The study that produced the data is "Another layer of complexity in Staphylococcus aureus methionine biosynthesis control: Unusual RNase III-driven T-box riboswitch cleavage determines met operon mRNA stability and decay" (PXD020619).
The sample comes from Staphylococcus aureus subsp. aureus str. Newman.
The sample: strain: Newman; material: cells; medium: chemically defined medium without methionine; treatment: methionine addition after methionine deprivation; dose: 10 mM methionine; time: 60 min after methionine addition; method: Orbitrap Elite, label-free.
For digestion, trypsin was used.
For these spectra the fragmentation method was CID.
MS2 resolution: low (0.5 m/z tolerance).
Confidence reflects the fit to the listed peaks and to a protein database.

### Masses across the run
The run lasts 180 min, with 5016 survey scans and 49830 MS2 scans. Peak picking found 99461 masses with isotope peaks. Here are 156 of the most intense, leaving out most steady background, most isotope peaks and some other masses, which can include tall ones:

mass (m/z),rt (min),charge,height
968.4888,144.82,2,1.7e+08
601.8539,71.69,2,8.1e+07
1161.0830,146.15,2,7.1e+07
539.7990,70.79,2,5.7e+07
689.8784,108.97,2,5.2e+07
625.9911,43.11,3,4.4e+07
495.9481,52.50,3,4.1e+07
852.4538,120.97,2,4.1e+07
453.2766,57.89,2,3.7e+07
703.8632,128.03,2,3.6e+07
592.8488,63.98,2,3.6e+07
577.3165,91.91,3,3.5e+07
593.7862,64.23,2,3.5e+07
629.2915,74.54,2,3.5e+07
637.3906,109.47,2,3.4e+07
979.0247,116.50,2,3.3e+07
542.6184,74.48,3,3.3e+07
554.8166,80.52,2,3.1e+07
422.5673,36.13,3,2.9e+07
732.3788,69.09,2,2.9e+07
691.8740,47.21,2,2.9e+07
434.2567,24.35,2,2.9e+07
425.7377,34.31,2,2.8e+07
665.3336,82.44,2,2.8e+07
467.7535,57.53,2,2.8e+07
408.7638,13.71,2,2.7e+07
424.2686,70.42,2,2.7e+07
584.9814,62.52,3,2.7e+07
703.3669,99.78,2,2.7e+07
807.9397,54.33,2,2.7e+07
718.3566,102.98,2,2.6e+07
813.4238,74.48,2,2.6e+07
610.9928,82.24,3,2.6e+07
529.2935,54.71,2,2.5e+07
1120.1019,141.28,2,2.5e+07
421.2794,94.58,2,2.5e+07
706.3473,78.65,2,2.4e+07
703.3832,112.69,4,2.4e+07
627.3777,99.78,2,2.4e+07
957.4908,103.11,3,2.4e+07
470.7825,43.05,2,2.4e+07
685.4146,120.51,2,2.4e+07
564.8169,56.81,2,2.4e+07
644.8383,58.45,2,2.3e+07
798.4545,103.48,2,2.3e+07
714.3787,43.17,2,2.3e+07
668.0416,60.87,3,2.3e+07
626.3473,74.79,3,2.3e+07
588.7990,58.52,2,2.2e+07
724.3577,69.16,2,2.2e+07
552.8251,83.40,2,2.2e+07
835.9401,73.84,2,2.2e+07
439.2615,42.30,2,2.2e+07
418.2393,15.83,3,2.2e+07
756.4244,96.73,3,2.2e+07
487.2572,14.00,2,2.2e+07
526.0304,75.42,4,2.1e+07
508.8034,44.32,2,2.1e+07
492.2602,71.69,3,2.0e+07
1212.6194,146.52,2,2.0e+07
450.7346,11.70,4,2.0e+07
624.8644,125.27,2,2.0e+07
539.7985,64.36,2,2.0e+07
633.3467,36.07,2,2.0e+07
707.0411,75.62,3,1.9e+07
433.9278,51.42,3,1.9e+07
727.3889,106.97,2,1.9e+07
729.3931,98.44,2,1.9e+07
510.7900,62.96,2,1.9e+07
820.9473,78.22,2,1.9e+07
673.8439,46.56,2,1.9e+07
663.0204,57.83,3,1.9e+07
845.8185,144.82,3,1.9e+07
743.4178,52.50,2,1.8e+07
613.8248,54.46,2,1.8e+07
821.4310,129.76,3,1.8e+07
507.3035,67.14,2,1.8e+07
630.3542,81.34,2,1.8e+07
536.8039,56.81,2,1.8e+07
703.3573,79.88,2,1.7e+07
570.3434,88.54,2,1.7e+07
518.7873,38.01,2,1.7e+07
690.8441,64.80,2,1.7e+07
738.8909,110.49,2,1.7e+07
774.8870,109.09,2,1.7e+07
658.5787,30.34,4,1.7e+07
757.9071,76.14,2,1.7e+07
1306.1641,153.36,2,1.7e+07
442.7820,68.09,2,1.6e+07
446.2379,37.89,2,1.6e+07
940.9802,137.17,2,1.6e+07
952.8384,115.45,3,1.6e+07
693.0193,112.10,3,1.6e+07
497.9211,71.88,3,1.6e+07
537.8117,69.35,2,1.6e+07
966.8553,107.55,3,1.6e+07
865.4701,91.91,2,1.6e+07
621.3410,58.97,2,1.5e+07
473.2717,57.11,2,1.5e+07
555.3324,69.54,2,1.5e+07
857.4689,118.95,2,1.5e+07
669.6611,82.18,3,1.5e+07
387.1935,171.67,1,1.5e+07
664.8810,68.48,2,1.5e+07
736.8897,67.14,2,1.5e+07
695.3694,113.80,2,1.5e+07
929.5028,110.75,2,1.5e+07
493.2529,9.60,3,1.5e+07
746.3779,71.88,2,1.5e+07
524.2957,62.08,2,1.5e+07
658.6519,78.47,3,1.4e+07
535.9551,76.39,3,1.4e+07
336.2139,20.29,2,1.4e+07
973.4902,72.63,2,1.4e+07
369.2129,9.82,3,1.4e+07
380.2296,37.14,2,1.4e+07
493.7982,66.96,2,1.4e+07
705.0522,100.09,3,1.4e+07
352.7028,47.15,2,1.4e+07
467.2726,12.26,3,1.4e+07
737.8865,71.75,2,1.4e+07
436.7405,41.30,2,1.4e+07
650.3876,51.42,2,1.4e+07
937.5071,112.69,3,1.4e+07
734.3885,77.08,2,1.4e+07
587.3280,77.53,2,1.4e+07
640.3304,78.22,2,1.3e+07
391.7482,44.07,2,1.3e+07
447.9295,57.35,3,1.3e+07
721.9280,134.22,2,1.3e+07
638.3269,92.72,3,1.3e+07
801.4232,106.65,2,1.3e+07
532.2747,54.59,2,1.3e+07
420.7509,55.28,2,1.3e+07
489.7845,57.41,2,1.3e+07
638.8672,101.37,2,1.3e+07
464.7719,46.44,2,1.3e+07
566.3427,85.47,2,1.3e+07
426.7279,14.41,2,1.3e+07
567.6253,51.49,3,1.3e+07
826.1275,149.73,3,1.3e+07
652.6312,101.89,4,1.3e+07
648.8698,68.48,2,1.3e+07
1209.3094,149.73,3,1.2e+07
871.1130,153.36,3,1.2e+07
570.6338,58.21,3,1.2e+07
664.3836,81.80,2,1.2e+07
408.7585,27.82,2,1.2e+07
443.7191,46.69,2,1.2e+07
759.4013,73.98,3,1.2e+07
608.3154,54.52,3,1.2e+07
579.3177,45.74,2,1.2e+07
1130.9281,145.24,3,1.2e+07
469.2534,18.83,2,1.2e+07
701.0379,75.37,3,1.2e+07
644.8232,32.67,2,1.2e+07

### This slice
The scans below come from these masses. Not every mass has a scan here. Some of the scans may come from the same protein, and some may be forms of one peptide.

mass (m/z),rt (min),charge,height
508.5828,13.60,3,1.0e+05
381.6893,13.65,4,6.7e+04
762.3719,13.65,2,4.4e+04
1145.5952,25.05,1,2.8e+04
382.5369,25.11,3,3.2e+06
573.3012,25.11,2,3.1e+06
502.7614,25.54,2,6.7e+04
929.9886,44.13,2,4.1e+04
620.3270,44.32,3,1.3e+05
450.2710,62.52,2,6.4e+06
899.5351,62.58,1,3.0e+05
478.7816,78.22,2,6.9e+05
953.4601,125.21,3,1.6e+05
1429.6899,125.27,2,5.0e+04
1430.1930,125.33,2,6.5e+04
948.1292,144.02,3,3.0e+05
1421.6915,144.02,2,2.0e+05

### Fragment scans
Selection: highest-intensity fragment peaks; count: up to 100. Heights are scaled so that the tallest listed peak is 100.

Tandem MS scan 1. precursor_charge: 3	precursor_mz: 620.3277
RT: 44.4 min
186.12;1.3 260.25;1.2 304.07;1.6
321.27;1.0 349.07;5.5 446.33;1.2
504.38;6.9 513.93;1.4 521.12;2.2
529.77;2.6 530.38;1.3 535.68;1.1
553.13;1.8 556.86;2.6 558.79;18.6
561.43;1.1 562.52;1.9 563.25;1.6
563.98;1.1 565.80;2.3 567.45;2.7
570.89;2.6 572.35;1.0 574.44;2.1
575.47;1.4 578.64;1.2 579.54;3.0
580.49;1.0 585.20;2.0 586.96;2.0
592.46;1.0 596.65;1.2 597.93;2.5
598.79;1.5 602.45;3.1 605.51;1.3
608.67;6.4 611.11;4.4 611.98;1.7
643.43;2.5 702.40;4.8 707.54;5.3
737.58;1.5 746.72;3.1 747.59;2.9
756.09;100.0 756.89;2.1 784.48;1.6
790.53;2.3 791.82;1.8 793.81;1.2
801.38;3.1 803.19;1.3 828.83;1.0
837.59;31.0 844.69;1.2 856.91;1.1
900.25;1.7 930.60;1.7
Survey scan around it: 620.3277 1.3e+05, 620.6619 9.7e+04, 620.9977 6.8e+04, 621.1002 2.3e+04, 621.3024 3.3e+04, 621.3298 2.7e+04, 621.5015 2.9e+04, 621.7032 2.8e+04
Best match: ANYPQLNKEVQQGEIK
Confidence in the match: 0.99
Other possibilities: nothing close
Source protein: Putative peptidyl-prolyl cis-trans isomerase (SAV0954, Q99VD4)
Labelled peaks: {"y6": 702.40, "y10++": 586.96, "y13++": 756.09, "y14++": 837.59, "y14+++": 558.79, "b3": 349.07, "b10++": 579.54}

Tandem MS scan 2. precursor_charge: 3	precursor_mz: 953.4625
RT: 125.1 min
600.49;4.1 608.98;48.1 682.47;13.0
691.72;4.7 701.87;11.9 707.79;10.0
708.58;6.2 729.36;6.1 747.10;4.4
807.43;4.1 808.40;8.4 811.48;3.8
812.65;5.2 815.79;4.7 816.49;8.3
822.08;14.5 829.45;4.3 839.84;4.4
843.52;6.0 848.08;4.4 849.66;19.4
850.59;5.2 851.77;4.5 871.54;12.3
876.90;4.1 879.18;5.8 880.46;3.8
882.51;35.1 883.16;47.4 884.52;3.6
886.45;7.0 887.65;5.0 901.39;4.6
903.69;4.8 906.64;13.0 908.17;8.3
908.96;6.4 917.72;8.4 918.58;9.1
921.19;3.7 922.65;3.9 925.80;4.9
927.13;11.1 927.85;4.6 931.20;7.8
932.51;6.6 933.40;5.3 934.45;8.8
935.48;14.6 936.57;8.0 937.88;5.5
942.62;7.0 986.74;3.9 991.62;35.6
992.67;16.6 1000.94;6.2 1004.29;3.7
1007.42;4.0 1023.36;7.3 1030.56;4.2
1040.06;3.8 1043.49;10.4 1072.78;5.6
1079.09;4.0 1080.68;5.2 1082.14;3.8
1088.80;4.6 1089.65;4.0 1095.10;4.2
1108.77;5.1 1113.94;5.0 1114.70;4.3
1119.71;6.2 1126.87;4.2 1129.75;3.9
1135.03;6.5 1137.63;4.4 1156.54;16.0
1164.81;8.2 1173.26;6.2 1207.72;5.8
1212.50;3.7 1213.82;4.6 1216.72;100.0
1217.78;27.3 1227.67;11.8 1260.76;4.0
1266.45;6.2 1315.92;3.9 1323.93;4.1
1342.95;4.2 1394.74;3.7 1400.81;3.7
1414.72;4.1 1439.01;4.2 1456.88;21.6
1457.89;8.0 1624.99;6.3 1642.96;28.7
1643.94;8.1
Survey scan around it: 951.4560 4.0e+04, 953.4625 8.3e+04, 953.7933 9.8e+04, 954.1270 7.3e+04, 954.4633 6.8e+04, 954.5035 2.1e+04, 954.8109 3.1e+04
Best match: EVPQNM(ox)LSQLADGGWPQPIVDAYGEK
Confidence in the match: 0.90
Other possibilities: nothing close
Source protein: Putative peptidyl-prolyl cis-trans isomerase (SAV0954, Q99VD4)
Labelled peaks: {"y6": 682.47, "y9": 991.62, "y10": 1119.71, "y11": 1216.72, "y11++": 608.98, "y12++": 701.87, "y15++": 816.49, "y20++": 1072.78, "y24++": 1315.92, "b9": 1043.49, "b10": 1156.54, "b11": 1227.67, "b14": 1456.88, "b15": 1642.96, "b15++": 822.08, "b17++": 934.45, "y9 isotope": 992.67, "y11 isotope": 1217.78, "b14 isotope": 1457.89, "b15 isotope": 1643.94}

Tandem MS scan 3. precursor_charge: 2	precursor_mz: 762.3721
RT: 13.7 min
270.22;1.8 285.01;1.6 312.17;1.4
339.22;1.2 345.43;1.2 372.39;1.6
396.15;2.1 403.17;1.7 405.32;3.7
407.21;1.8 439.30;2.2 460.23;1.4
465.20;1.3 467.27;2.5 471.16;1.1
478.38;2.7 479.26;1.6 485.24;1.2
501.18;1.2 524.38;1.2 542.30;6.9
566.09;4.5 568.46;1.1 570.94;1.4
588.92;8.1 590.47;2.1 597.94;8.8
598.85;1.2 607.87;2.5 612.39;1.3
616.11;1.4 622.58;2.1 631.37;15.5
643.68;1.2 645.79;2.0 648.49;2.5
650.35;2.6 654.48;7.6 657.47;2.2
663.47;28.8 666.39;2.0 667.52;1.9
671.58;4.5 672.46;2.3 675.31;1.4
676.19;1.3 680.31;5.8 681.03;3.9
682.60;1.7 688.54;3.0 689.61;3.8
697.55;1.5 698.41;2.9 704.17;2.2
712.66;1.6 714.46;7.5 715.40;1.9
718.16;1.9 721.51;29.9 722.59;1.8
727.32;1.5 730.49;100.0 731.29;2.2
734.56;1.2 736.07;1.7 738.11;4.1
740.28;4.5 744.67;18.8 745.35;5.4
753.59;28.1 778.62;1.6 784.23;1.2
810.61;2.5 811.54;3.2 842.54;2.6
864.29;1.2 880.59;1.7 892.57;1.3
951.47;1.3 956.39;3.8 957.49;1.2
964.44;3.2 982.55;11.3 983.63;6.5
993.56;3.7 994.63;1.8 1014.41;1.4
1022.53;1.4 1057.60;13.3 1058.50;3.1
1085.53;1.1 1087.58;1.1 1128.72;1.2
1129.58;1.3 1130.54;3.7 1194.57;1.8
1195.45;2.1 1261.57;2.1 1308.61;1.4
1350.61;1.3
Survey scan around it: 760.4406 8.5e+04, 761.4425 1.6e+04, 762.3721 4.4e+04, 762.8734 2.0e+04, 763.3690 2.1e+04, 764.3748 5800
Best match: VVMHTNKGDM(ox)TFK
Confidence in the match: 0.99
Other possibilities: nothing close
Source protein: Putative peptidyl-prolyl cis-trans isomerase (SAV0954, Q99VD4)
Labelled peaks: {"y4": 542.30, "y5": 657.47, "y6": 714.46, "y7": 842.54, "y9": 1057.60, "y10++": 597.94, "y11++": 663.47, "b4": 467.27, "b7": 810.61, "b9": 982.55, "y10-H2O++": 588.92, "b9-H2O": 964.44, "a4": 439.30, "prec-H2O++": 753.59, "y6 isotope": 715.40, "b9 isotope": 983.63, "y9 isotope": 1058.50}

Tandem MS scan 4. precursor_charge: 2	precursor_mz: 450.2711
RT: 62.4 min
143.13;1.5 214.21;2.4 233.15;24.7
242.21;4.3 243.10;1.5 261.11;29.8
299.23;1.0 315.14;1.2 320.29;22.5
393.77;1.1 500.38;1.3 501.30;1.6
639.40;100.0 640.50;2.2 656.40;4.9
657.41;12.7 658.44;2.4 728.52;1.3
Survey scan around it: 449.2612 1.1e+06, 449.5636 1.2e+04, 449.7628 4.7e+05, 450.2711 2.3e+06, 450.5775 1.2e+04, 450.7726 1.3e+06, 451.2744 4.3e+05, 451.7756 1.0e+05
Best match: LFPNIAPK
Confidence in the match: 0.99
Other possibilities: nothing close
Source protein: Putative peptidyl-prolyl cis-trans isomerase (SAV0954, Q99VD4)
Labelled peaks: {"y3": 315.14, "y6": 639.40, "y6++": 320.29, "b2": 261.11, "b6": 656.40, "a2": 233.15, "y6 isotope": 640.50}

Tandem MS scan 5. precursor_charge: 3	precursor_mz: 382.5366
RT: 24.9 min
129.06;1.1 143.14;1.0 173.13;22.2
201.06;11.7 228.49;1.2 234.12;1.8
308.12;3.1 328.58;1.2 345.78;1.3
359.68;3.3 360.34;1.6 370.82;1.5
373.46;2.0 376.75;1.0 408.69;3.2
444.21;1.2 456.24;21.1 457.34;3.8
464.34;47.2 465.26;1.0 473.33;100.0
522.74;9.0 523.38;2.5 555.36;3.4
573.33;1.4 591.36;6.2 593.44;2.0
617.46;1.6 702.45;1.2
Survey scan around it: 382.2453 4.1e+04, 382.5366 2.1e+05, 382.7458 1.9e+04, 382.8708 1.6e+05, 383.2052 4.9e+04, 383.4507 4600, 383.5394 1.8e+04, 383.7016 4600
Best match: TVENFVTHAK
Confidence in the match: 0.99
Other possibilities: nothing close
Source protein: Putative peptidyl-prolyl cis-trans isomerase (SAV0954, Q99VD4)
Labelled peaks: {"y4": 456.24, "y5": 555.36, "y6": 702.45, "y7++": 408.69, "y8++": 473.33, "y9++": 522.74, "b2": 201.06, "b5": 591.36, "a2": 173.13, "y8-H2O++ or b8++": 464.34, "y4 isotope": 457.34}

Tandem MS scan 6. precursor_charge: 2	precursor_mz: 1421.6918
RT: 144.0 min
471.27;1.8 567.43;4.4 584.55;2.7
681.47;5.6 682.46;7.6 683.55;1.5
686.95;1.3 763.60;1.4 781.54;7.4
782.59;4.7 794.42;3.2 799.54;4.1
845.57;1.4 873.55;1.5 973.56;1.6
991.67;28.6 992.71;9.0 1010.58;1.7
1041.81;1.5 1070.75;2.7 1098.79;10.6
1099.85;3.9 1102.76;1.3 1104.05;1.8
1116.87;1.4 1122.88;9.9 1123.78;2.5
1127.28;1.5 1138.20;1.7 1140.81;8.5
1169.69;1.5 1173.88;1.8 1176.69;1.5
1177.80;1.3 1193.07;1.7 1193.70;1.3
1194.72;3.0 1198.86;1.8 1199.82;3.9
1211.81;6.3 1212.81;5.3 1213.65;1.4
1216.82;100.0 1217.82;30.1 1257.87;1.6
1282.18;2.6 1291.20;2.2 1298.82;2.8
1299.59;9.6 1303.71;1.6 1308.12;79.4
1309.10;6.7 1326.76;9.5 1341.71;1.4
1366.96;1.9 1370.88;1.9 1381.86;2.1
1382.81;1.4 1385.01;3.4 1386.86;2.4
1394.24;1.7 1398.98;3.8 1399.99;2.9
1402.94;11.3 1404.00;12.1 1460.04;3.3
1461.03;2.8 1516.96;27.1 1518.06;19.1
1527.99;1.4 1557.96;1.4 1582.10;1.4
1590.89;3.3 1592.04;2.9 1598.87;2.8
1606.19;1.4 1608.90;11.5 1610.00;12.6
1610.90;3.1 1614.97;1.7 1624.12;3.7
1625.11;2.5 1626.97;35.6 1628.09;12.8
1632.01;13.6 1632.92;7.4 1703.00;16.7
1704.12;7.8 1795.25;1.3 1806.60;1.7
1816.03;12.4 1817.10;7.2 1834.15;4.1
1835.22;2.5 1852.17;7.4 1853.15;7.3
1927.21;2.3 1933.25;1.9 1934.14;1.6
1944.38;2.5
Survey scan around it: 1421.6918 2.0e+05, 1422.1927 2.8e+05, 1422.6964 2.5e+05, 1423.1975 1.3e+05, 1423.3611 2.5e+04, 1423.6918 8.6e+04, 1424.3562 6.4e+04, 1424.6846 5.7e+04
Relative to scan 2, the neutral mass is about 16.00 Da lighter. The peaks in common include scan 2's y9 and y11. Shifted by that mass, divided by the ion's charge: scan 2's b10 to 1140.81, b11 to 1211.81, b15 to 1626.97, y24++ to 1308.12.
Best match: EVPQNMLSQLADGGWPQPIVDAYGEK
Confidence in the match: 0.99
Other possibilities: nothing close
Source protein: Putative peptidyl-prolyl cis-trans isomerase (SAV0954, Q99VD4)
Labelled peaks: {"y5": 567.43, "y7": 781.54, "y9": 991.67, "y11": 1216.82, "y12": 1402.94, "y13": 1460.04, "y14": 1516.96, "y15": 1632.01, "y16": 1703.00, "y17": 1816.03, "y24++": 1308.12, "b10": 1140.81, "b11": 1211.81, "b12": 1326.76, "b15": 1626.97, "b17": 1852.17, "y11-NH3": 1199.82, "y12-H2O": 1385.01, "y18-NH3": 1927.21, "b6-H2O": 681.47, "b7-H2O": 794.42, "b10-H2O": 1122.88, "b11-NH3": 1194.72, "b15-H2O": 1608.90, "b15-NH3": 1610.00, "b17-H2O": 1834.15, "a12": 1298.82, "a15": 1598.87, "y7 isotope": 782.59, "y9 isotope": 992.71, "b11 isotope": 1212.81, "y11 isotope": 1217.82, "y12 isotope": 1404.00, "y13 isotope": 1461.03, "y14 isotope": 1518.06, "b15-NH3 isotope": 1610.90, "b15 isotope": 1628.09, "y15 isotope": 1632.92, "y16 isotope": 1704.12, "y17 isotope": 1817.10, "b17-H2O isotope": 1835.22, "b17 isotope": 1853.15}

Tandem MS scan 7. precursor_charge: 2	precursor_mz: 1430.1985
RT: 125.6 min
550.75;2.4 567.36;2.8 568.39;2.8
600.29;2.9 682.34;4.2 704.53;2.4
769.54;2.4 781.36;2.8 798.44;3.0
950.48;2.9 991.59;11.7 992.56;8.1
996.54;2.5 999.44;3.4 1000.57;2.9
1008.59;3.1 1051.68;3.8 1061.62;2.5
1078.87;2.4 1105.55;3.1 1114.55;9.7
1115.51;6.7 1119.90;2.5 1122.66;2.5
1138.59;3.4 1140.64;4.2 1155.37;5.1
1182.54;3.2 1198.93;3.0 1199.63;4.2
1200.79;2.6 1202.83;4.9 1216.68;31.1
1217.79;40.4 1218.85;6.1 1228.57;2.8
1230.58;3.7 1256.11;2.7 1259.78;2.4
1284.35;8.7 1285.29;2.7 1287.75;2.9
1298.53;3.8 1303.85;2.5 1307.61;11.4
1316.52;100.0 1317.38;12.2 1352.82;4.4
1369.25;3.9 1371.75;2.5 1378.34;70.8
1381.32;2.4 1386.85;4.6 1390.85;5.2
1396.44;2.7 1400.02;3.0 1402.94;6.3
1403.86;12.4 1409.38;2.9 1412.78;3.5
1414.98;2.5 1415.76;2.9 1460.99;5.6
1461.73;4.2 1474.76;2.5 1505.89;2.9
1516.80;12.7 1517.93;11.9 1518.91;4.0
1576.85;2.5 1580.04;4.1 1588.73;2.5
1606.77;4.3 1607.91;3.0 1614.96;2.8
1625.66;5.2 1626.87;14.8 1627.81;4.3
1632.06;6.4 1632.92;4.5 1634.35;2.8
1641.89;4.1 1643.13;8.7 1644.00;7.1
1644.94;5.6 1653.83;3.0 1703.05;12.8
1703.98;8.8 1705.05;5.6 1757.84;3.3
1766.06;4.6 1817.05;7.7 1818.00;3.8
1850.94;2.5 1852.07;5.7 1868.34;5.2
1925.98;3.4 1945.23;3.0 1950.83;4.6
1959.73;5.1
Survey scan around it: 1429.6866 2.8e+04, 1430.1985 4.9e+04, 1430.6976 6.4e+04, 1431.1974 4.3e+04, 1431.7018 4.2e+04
Best match: EVPQN(deam)M(ox)LSQLADGGWPQPIVDAYGEK
Confidence in the match: 0.40
Other possibilities: EVPQNM(ox)LSQ(deam)LADGGWPQPIVDAYGEK 0.20; EVPQ(deam)NM(ox)LSQLADGGWPQPIVDAYGEK 0.20; EVPQNM(ox)LSQLADGGWPQ(deam)PIVDAYGEK 0.05; another sequence or form 0.15
Source protein: Putative peptidyl-prolyl cis-trans isomerase (SAV0954, Q99VD4)
Labelled peaks (first sequence): {"y5": 567.36, "y9": 991.59, "y10": 1119.90, "y11": 1216.68, "y12": 1402.94, "y14": 1516.80, "y15": 1632.06, "y16": 1703.05, "y24++": 1316.52, "y15-NH3": 1614.96, "y24-H2O++": 1307.61, "b10-NH3": 1140.64, "b15-NH3": 1626.87, "b17-NH3": 1852.07, "y9 isotope": 992.56, "y14 isotope": 1517.93, "b15-NH3 isotope": 1627.81, "y15 isotope": 1632.92, "y16 isotope": 1703.98}

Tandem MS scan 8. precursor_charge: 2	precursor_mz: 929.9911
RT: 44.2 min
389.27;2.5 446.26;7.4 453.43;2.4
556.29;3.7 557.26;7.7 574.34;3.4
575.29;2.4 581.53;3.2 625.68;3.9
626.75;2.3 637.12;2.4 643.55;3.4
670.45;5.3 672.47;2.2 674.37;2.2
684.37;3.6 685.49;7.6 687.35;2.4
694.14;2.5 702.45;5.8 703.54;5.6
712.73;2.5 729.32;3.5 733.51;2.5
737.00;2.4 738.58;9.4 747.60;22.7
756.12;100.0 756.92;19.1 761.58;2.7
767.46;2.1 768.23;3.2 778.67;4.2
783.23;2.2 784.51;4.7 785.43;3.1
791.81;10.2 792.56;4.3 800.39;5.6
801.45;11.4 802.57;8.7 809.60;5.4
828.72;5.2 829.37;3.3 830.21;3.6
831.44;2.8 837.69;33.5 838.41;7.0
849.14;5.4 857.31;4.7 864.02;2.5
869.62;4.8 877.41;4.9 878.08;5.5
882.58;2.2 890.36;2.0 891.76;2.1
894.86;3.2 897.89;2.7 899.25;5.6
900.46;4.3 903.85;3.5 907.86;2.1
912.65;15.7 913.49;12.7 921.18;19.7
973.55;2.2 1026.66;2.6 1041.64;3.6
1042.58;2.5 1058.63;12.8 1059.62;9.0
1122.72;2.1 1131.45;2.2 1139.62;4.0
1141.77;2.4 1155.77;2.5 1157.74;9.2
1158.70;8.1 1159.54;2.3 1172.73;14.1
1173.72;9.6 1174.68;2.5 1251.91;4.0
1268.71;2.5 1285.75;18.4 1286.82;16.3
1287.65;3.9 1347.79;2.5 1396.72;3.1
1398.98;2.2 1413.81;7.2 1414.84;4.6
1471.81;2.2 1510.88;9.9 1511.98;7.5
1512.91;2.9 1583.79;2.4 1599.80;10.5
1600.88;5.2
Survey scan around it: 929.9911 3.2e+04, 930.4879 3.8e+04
The same neutral mass as scan 1, at another charge and at about the same time. Recurring here: that scan's y6, y13++ and y14++.
Best match: ANYPQLNKEVQQGEIK
Confidence in the match: 0.99
Other possibilities: nothing close
Source protein: Putative peptidyl-prolyl cis-trans isomerase (SAV0954, Q99VD4)
Labelled peaks: {"y3": 389.27, "y6": 702.45, "y9": 1058.63, "y10": 1172.73, "y13": 1510.88, "y13++": 756.12, "y14++": 837.69, "b6": 687.35, "b10": 1157.74, "b14": 1599.80, "y6-H2O": 684.37, "y6-NH3": 685.49, "b6-NH3": 670.45, "b10-H2O": 1139.62, "b7 or y7": 801.45, "b8-NH3 or y8-H2O": 912.65, "y11 or b11": 1285.75, "prec-H2O++": 921.18, "y9 isotope": 1059.62, "b10 isotope": 1158.70, "y10 isotope": 1173.72, "y13 isotope": 1511.98, "b14 isotope": 1600.88}

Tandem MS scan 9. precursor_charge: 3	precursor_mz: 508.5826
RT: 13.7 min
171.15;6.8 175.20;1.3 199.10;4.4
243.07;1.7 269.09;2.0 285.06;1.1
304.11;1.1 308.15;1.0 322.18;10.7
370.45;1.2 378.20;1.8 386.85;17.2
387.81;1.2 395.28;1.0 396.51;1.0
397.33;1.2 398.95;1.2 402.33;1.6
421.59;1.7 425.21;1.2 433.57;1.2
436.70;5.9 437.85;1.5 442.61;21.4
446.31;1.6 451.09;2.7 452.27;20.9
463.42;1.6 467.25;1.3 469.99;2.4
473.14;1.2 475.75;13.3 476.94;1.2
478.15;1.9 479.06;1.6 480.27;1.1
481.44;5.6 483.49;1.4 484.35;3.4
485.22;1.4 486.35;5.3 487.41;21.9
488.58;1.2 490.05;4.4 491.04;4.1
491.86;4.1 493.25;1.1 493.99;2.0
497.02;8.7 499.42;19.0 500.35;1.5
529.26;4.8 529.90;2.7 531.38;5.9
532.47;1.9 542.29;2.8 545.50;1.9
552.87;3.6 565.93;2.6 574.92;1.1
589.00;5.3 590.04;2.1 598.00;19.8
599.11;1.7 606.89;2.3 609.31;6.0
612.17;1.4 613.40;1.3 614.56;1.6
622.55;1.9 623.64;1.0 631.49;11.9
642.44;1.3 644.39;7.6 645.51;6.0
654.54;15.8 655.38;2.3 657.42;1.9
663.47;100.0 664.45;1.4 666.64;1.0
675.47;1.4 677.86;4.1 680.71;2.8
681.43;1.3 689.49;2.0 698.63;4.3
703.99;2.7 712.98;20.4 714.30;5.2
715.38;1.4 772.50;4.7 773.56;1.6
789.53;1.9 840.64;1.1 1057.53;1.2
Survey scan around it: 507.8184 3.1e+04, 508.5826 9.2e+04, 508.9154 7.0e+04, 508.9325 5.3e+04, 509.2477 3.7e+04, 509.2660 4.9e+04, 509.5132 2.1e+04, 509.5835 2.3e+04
The same neutral mass as scan 3, at another charge and at about the same time. The peaks in common include that scan's y4, y6, y10++ and y11++.
Best match: VVMHTNKGDM(ox)TFK
Confidence in the match: 0.98
Other possibilities: nothing close
Source protein: Putative peptidyl-prolyl cis-trans isomerase (SAV0954, Q99VD4)
Labelled peaks: {"y4": 542.29, "y6": 714.30, "y9++": 529.26, "y10++": 598.00, "y11++": 663.47, "y11+++": 442.61, "y12++": 712.98, "y12+++": 475.75, "b2": 199.10, "b9++": 491.86, "b12++": 689.49, "y11-H2O++": 654.54, "a2": 171.15, "y6 isotope": 715.38}

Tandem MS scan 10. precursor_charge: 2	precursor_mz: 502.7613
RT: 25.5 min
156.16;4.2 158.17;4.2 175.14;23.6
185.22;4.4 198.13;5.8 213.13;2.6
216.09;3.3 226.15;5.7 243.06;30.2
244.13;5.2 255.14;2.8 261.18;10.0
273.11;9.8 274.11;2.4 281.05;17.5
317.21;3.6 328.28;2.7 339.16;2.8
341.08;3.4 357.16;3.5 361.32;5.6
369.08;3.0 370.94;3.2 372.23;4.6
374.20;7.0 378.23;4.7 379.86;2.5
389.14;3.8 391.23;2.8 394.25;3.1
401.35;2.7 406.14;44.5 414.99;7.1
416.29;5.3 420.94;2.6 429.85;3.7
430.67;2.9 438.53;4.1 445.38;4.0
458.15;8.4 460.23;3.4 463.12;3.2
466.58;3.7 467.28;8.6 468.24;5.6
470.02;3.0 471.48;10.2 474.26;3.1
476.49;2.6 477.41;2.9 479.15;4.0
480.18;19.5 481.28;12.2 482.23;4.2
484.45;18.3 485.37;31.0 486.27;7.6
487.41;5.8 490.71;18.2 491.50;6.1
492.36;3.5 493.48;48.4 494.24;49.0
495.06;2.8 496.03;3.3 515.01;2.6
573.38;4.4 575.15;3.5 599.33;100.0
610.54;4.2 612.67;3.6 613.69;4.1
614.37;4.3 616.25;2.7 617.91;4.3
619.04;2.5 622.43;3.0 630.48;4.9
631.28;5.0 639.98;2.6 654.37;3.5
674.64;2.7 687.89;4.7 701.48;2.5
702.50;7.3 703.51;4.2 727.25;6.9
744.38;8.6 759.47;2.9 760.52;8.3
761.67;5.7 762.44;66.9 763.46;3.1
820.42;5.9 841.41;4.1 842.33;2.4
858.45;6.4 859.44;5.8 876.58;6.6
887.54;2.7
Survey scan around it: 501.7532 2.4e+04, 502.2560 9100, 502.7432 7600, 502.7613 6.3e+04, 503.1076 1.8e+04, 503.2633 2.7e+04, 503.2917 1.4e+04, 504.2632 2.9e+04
Best match: (cam)-ANYPQLNK
Confidence in the match: 0.75
Other possibilities: another sequence or form 0.25
Source protein: Putative peptidyl-prolyl cis-trans isomerase (SAV0954, Q99VD4), if the peptide is right
Labelled peaks: {"y2": 261.18, "y3": 374.20, "y5": 599.33, "y6": 762.44, "b2": 243.06, "b3": 406.14, "b5": 631.28, "b6": 744.38, "y3-NH3": 357.16, "b2-NH3": 226.15, "b3-NH3": 389.14, "b7-NH3": 841.41, "a3": 378.23, "prec-H2O++": 493.48, "y6 isotope": 763.46, "b7-NH3 isotope": 842.33}

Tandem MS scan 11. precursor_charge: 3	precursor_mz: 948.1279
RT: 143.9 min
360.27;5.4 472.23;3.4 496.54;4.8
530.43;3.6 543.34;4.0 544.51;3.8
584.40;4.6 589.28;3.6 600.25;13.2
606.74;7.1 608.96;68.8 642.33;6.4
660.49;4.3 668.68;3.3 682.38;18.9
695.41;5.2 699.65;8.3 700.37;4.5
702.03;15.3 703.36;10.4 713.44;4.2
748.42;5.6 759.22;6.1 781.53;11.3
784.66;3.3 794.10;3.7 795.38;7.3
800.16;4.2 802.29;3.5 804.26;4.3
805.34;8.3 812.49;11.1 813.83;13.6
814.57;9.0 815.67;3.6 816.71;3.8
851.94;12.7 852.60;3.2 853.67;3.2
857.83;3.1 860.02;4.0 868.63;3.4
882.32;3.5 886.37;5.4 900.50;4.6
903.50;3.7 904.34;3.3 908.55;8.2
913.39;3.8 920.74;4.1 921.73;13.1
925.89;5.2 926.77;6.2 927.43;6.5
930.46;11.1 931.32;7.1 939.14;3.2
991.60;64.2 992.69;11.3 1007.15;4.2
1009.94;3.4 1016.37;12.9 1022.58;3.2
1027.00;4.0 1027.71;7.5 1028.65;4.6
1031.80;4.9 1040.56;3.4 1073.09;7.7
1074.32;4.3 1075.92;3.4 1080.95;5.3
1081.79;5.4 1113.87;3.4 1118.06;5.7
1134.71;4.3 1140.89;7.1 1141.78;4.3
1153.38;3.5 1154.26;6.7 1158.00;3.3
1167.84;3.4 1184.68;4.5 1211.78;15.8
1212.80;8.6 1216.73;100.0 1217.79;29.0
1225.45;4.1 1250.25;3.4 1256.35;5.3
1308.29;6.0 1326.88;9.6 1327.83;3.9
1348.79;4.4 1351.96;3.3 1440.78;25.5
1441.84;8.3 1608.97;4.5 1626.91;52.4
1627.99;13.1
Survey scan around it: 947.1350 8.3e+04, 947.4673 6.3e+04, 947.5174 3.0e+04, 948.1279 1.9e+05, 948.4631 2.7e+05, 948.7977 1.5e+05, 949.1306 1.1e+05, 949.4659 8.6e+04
The same neutral mass as scan 6, at another charge and at about the same time. Shared peaks include scan 6's b11, b12, b15, y7, y9 and y11.
Best match: EVPQNMLSQLADGGWPQPIVDAYGEK
Confidence in the match: 0.90
Other possibilities: nothing close
Source protein: Putative peptidyl-prolyl cis-trans isomerase (SAV0954, Q99VD4)
Labelled peaks: {"y6": 682.38, "y7": 781.53, "y9": 991.60, "y11": 1216.73, "y11++": 608.96, "y12++": 702.03, "y16++": 851.94, "y17++": 908.55, "y19++": 1016.37, "b7": 812.49, "b9": 1027.71, "b11": 1211.78, "b12": 1326.88, "b14": 1440.78, "b15": 1626.91, "b15++": 813.83, "y9 isotope": 992.69, "b9 isotope": 1028.65, "b11 isotope": 1212.80, "y11 isotope": 1217.79, "b12 isotope": 1327.83, "b14 isotope": 1441.84, "b15 isotope": 1627.99}

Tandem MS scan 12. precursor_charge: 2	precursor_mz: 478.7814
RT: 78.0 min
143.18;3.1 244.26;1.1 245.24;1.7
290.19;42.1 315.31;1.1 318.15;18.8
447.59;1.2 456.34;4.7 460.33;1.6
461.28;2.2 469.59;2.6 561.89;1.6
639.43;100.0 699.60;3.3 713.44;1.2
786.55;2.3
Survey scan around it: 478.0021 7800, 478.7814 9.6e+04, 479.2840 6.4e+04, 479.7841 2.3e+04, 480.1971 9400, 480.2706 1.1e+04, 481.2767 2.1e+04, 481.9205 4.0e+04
Compared with scan 4, the neutral mass is about 57.02 Da heavier. Recurring here: scan 4's y3 and y6. Shifted by that mass: scan 4's b2 to 318.15, b6 to 713.44.
Best match: (cam)-LFPNIAPK
Confidence in the match: 0.85
Other possibilities: another sequence or form 0.15
Source protein: Putative peptidyl-prolyl cis-trans isomerase (SAV0954, Q99VD4)
Labelled peaks: {"y2": 244.26, "y3": 315.31, "y6": 639.43, "y7": 786.55, "b2": 318.15, "b6": 713.44, "a1": 143.18, "a2": 290.19}

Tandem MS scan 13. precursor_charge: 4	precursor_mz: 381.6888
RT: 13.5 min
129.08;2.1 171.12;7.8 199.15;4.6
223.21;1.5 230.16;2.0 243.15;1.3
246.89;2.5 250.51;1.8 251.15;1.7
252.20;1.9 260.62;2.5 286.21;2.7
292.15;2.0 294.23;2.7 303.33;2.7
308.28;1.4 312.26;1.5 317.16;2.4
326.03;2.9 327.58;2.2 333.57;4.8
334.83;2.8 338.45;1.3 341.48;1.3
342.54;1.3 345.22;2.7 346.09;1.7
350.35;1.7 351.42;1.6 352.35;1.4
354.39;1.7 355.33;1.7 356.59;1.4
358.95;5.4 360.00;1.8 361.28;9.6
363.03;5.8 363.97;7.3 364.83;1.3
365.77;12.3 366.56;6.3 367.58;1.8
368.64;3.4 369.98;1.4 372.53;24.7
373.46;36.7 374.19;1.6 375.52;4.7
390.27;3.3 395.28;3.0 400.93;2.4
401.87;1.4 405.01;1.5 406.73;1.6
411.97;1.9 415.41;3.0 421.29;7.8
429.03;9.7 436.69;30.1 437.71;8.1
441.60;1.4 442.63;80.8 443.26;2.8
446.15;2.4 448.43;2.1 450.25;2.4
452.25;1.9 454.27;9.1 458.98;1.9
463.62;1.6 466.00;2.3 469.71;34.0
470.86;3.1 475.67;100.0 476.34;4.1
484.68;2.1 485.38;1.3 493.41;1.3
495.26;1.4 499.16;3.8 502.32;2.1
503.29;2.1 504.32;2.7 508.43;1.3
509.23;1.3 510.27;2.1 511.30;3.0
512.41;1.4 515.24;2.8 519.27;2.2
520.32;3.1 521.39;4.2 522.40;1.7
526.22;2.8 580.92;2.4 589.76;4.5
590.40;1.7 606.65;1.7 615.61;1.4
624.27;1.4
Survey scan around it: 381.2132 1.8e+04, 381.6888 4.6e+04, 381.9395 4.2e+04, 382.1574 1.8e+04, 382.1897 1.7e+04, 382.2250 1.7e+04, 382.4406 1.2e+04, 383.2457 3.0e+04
Best match: VVM(ox)HTNKGDMTFK
Confidence in the match: 0.90
Other possibilities: nothing close
Source protein: Putative peptidyl-prolyl cis-trans isomerase (SAV0954, Q99VD4)
Labelled peaks: {"y2": 294.23, "y3": 395.28, "y4": 526.22, "y12+++": 475.67, "b2": 199.15, "b8++ or y11+++": 442.63, "b12-H2O+++ or b12-NH3+++": 454.27}

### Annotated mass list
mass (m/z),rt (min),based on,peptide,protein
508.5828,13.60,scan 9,VVMHTNKGDM(ox)TFK,SAV0954
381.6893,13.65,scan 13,VVM(ox)HTNKGDMTFK,SAV0954
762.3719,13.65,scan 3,VVMHTNKGDM(ox)TFK,SAV0954
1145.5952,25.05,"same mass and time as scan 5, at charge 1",TVENFVTHAK,SAV0954
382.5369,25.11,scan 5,TVENFVTHAK,SAV0954
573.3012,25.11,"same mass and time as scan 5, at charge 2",TVENFVTHAK,SAV0954
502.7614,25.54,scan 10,(cam)-ANYPQLNK (uncertain),"SAV0954, if the peptide is right"
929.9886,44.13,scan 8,ANYPQLNKEVQQGEIK,SAV0954
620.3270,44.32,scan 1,ANYPQLNKEVQQGEIK,SAV0954
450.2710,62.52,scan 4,LFPNIAPK,SAV0954
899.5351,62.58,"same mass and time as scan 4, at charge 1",LFPNIAPK,SAV0954
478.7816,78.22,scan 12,(cam)-LFPNIAPK,SAV0954
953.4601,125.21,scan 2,EVPQNM(ox)LSQLADGGWPQPIVDAYGEK,SAV0954
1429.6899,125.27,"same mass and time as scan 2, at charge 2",EVPQNM(ox)LSQLADGGWPQPIVDAYGEK,SAV0954
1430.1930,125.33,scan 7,EVPQN(deam)M(ox)LSQLADGGWPQPIVDAYGEK (uncertain),SAV0954
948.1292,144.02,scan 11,EVPQNMLSQLADGGWPQPIVDAYGEK,SAV0954
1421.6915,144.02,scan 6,EVPQNMLSQLADGGWPQPIVDAYGEK,SAV0954

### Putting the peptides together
- Scans 1, 2, 3, 4, 5, 6, 7, 8, 9, 11, 12 and 13: 5 peptides of Putative peptidyl-prolyl cis-trans isomerase (SAV0954, Q99VD4). These scans cover residues 2-48 and 122-147 of its 197 residues. Scan 10 may belong here too.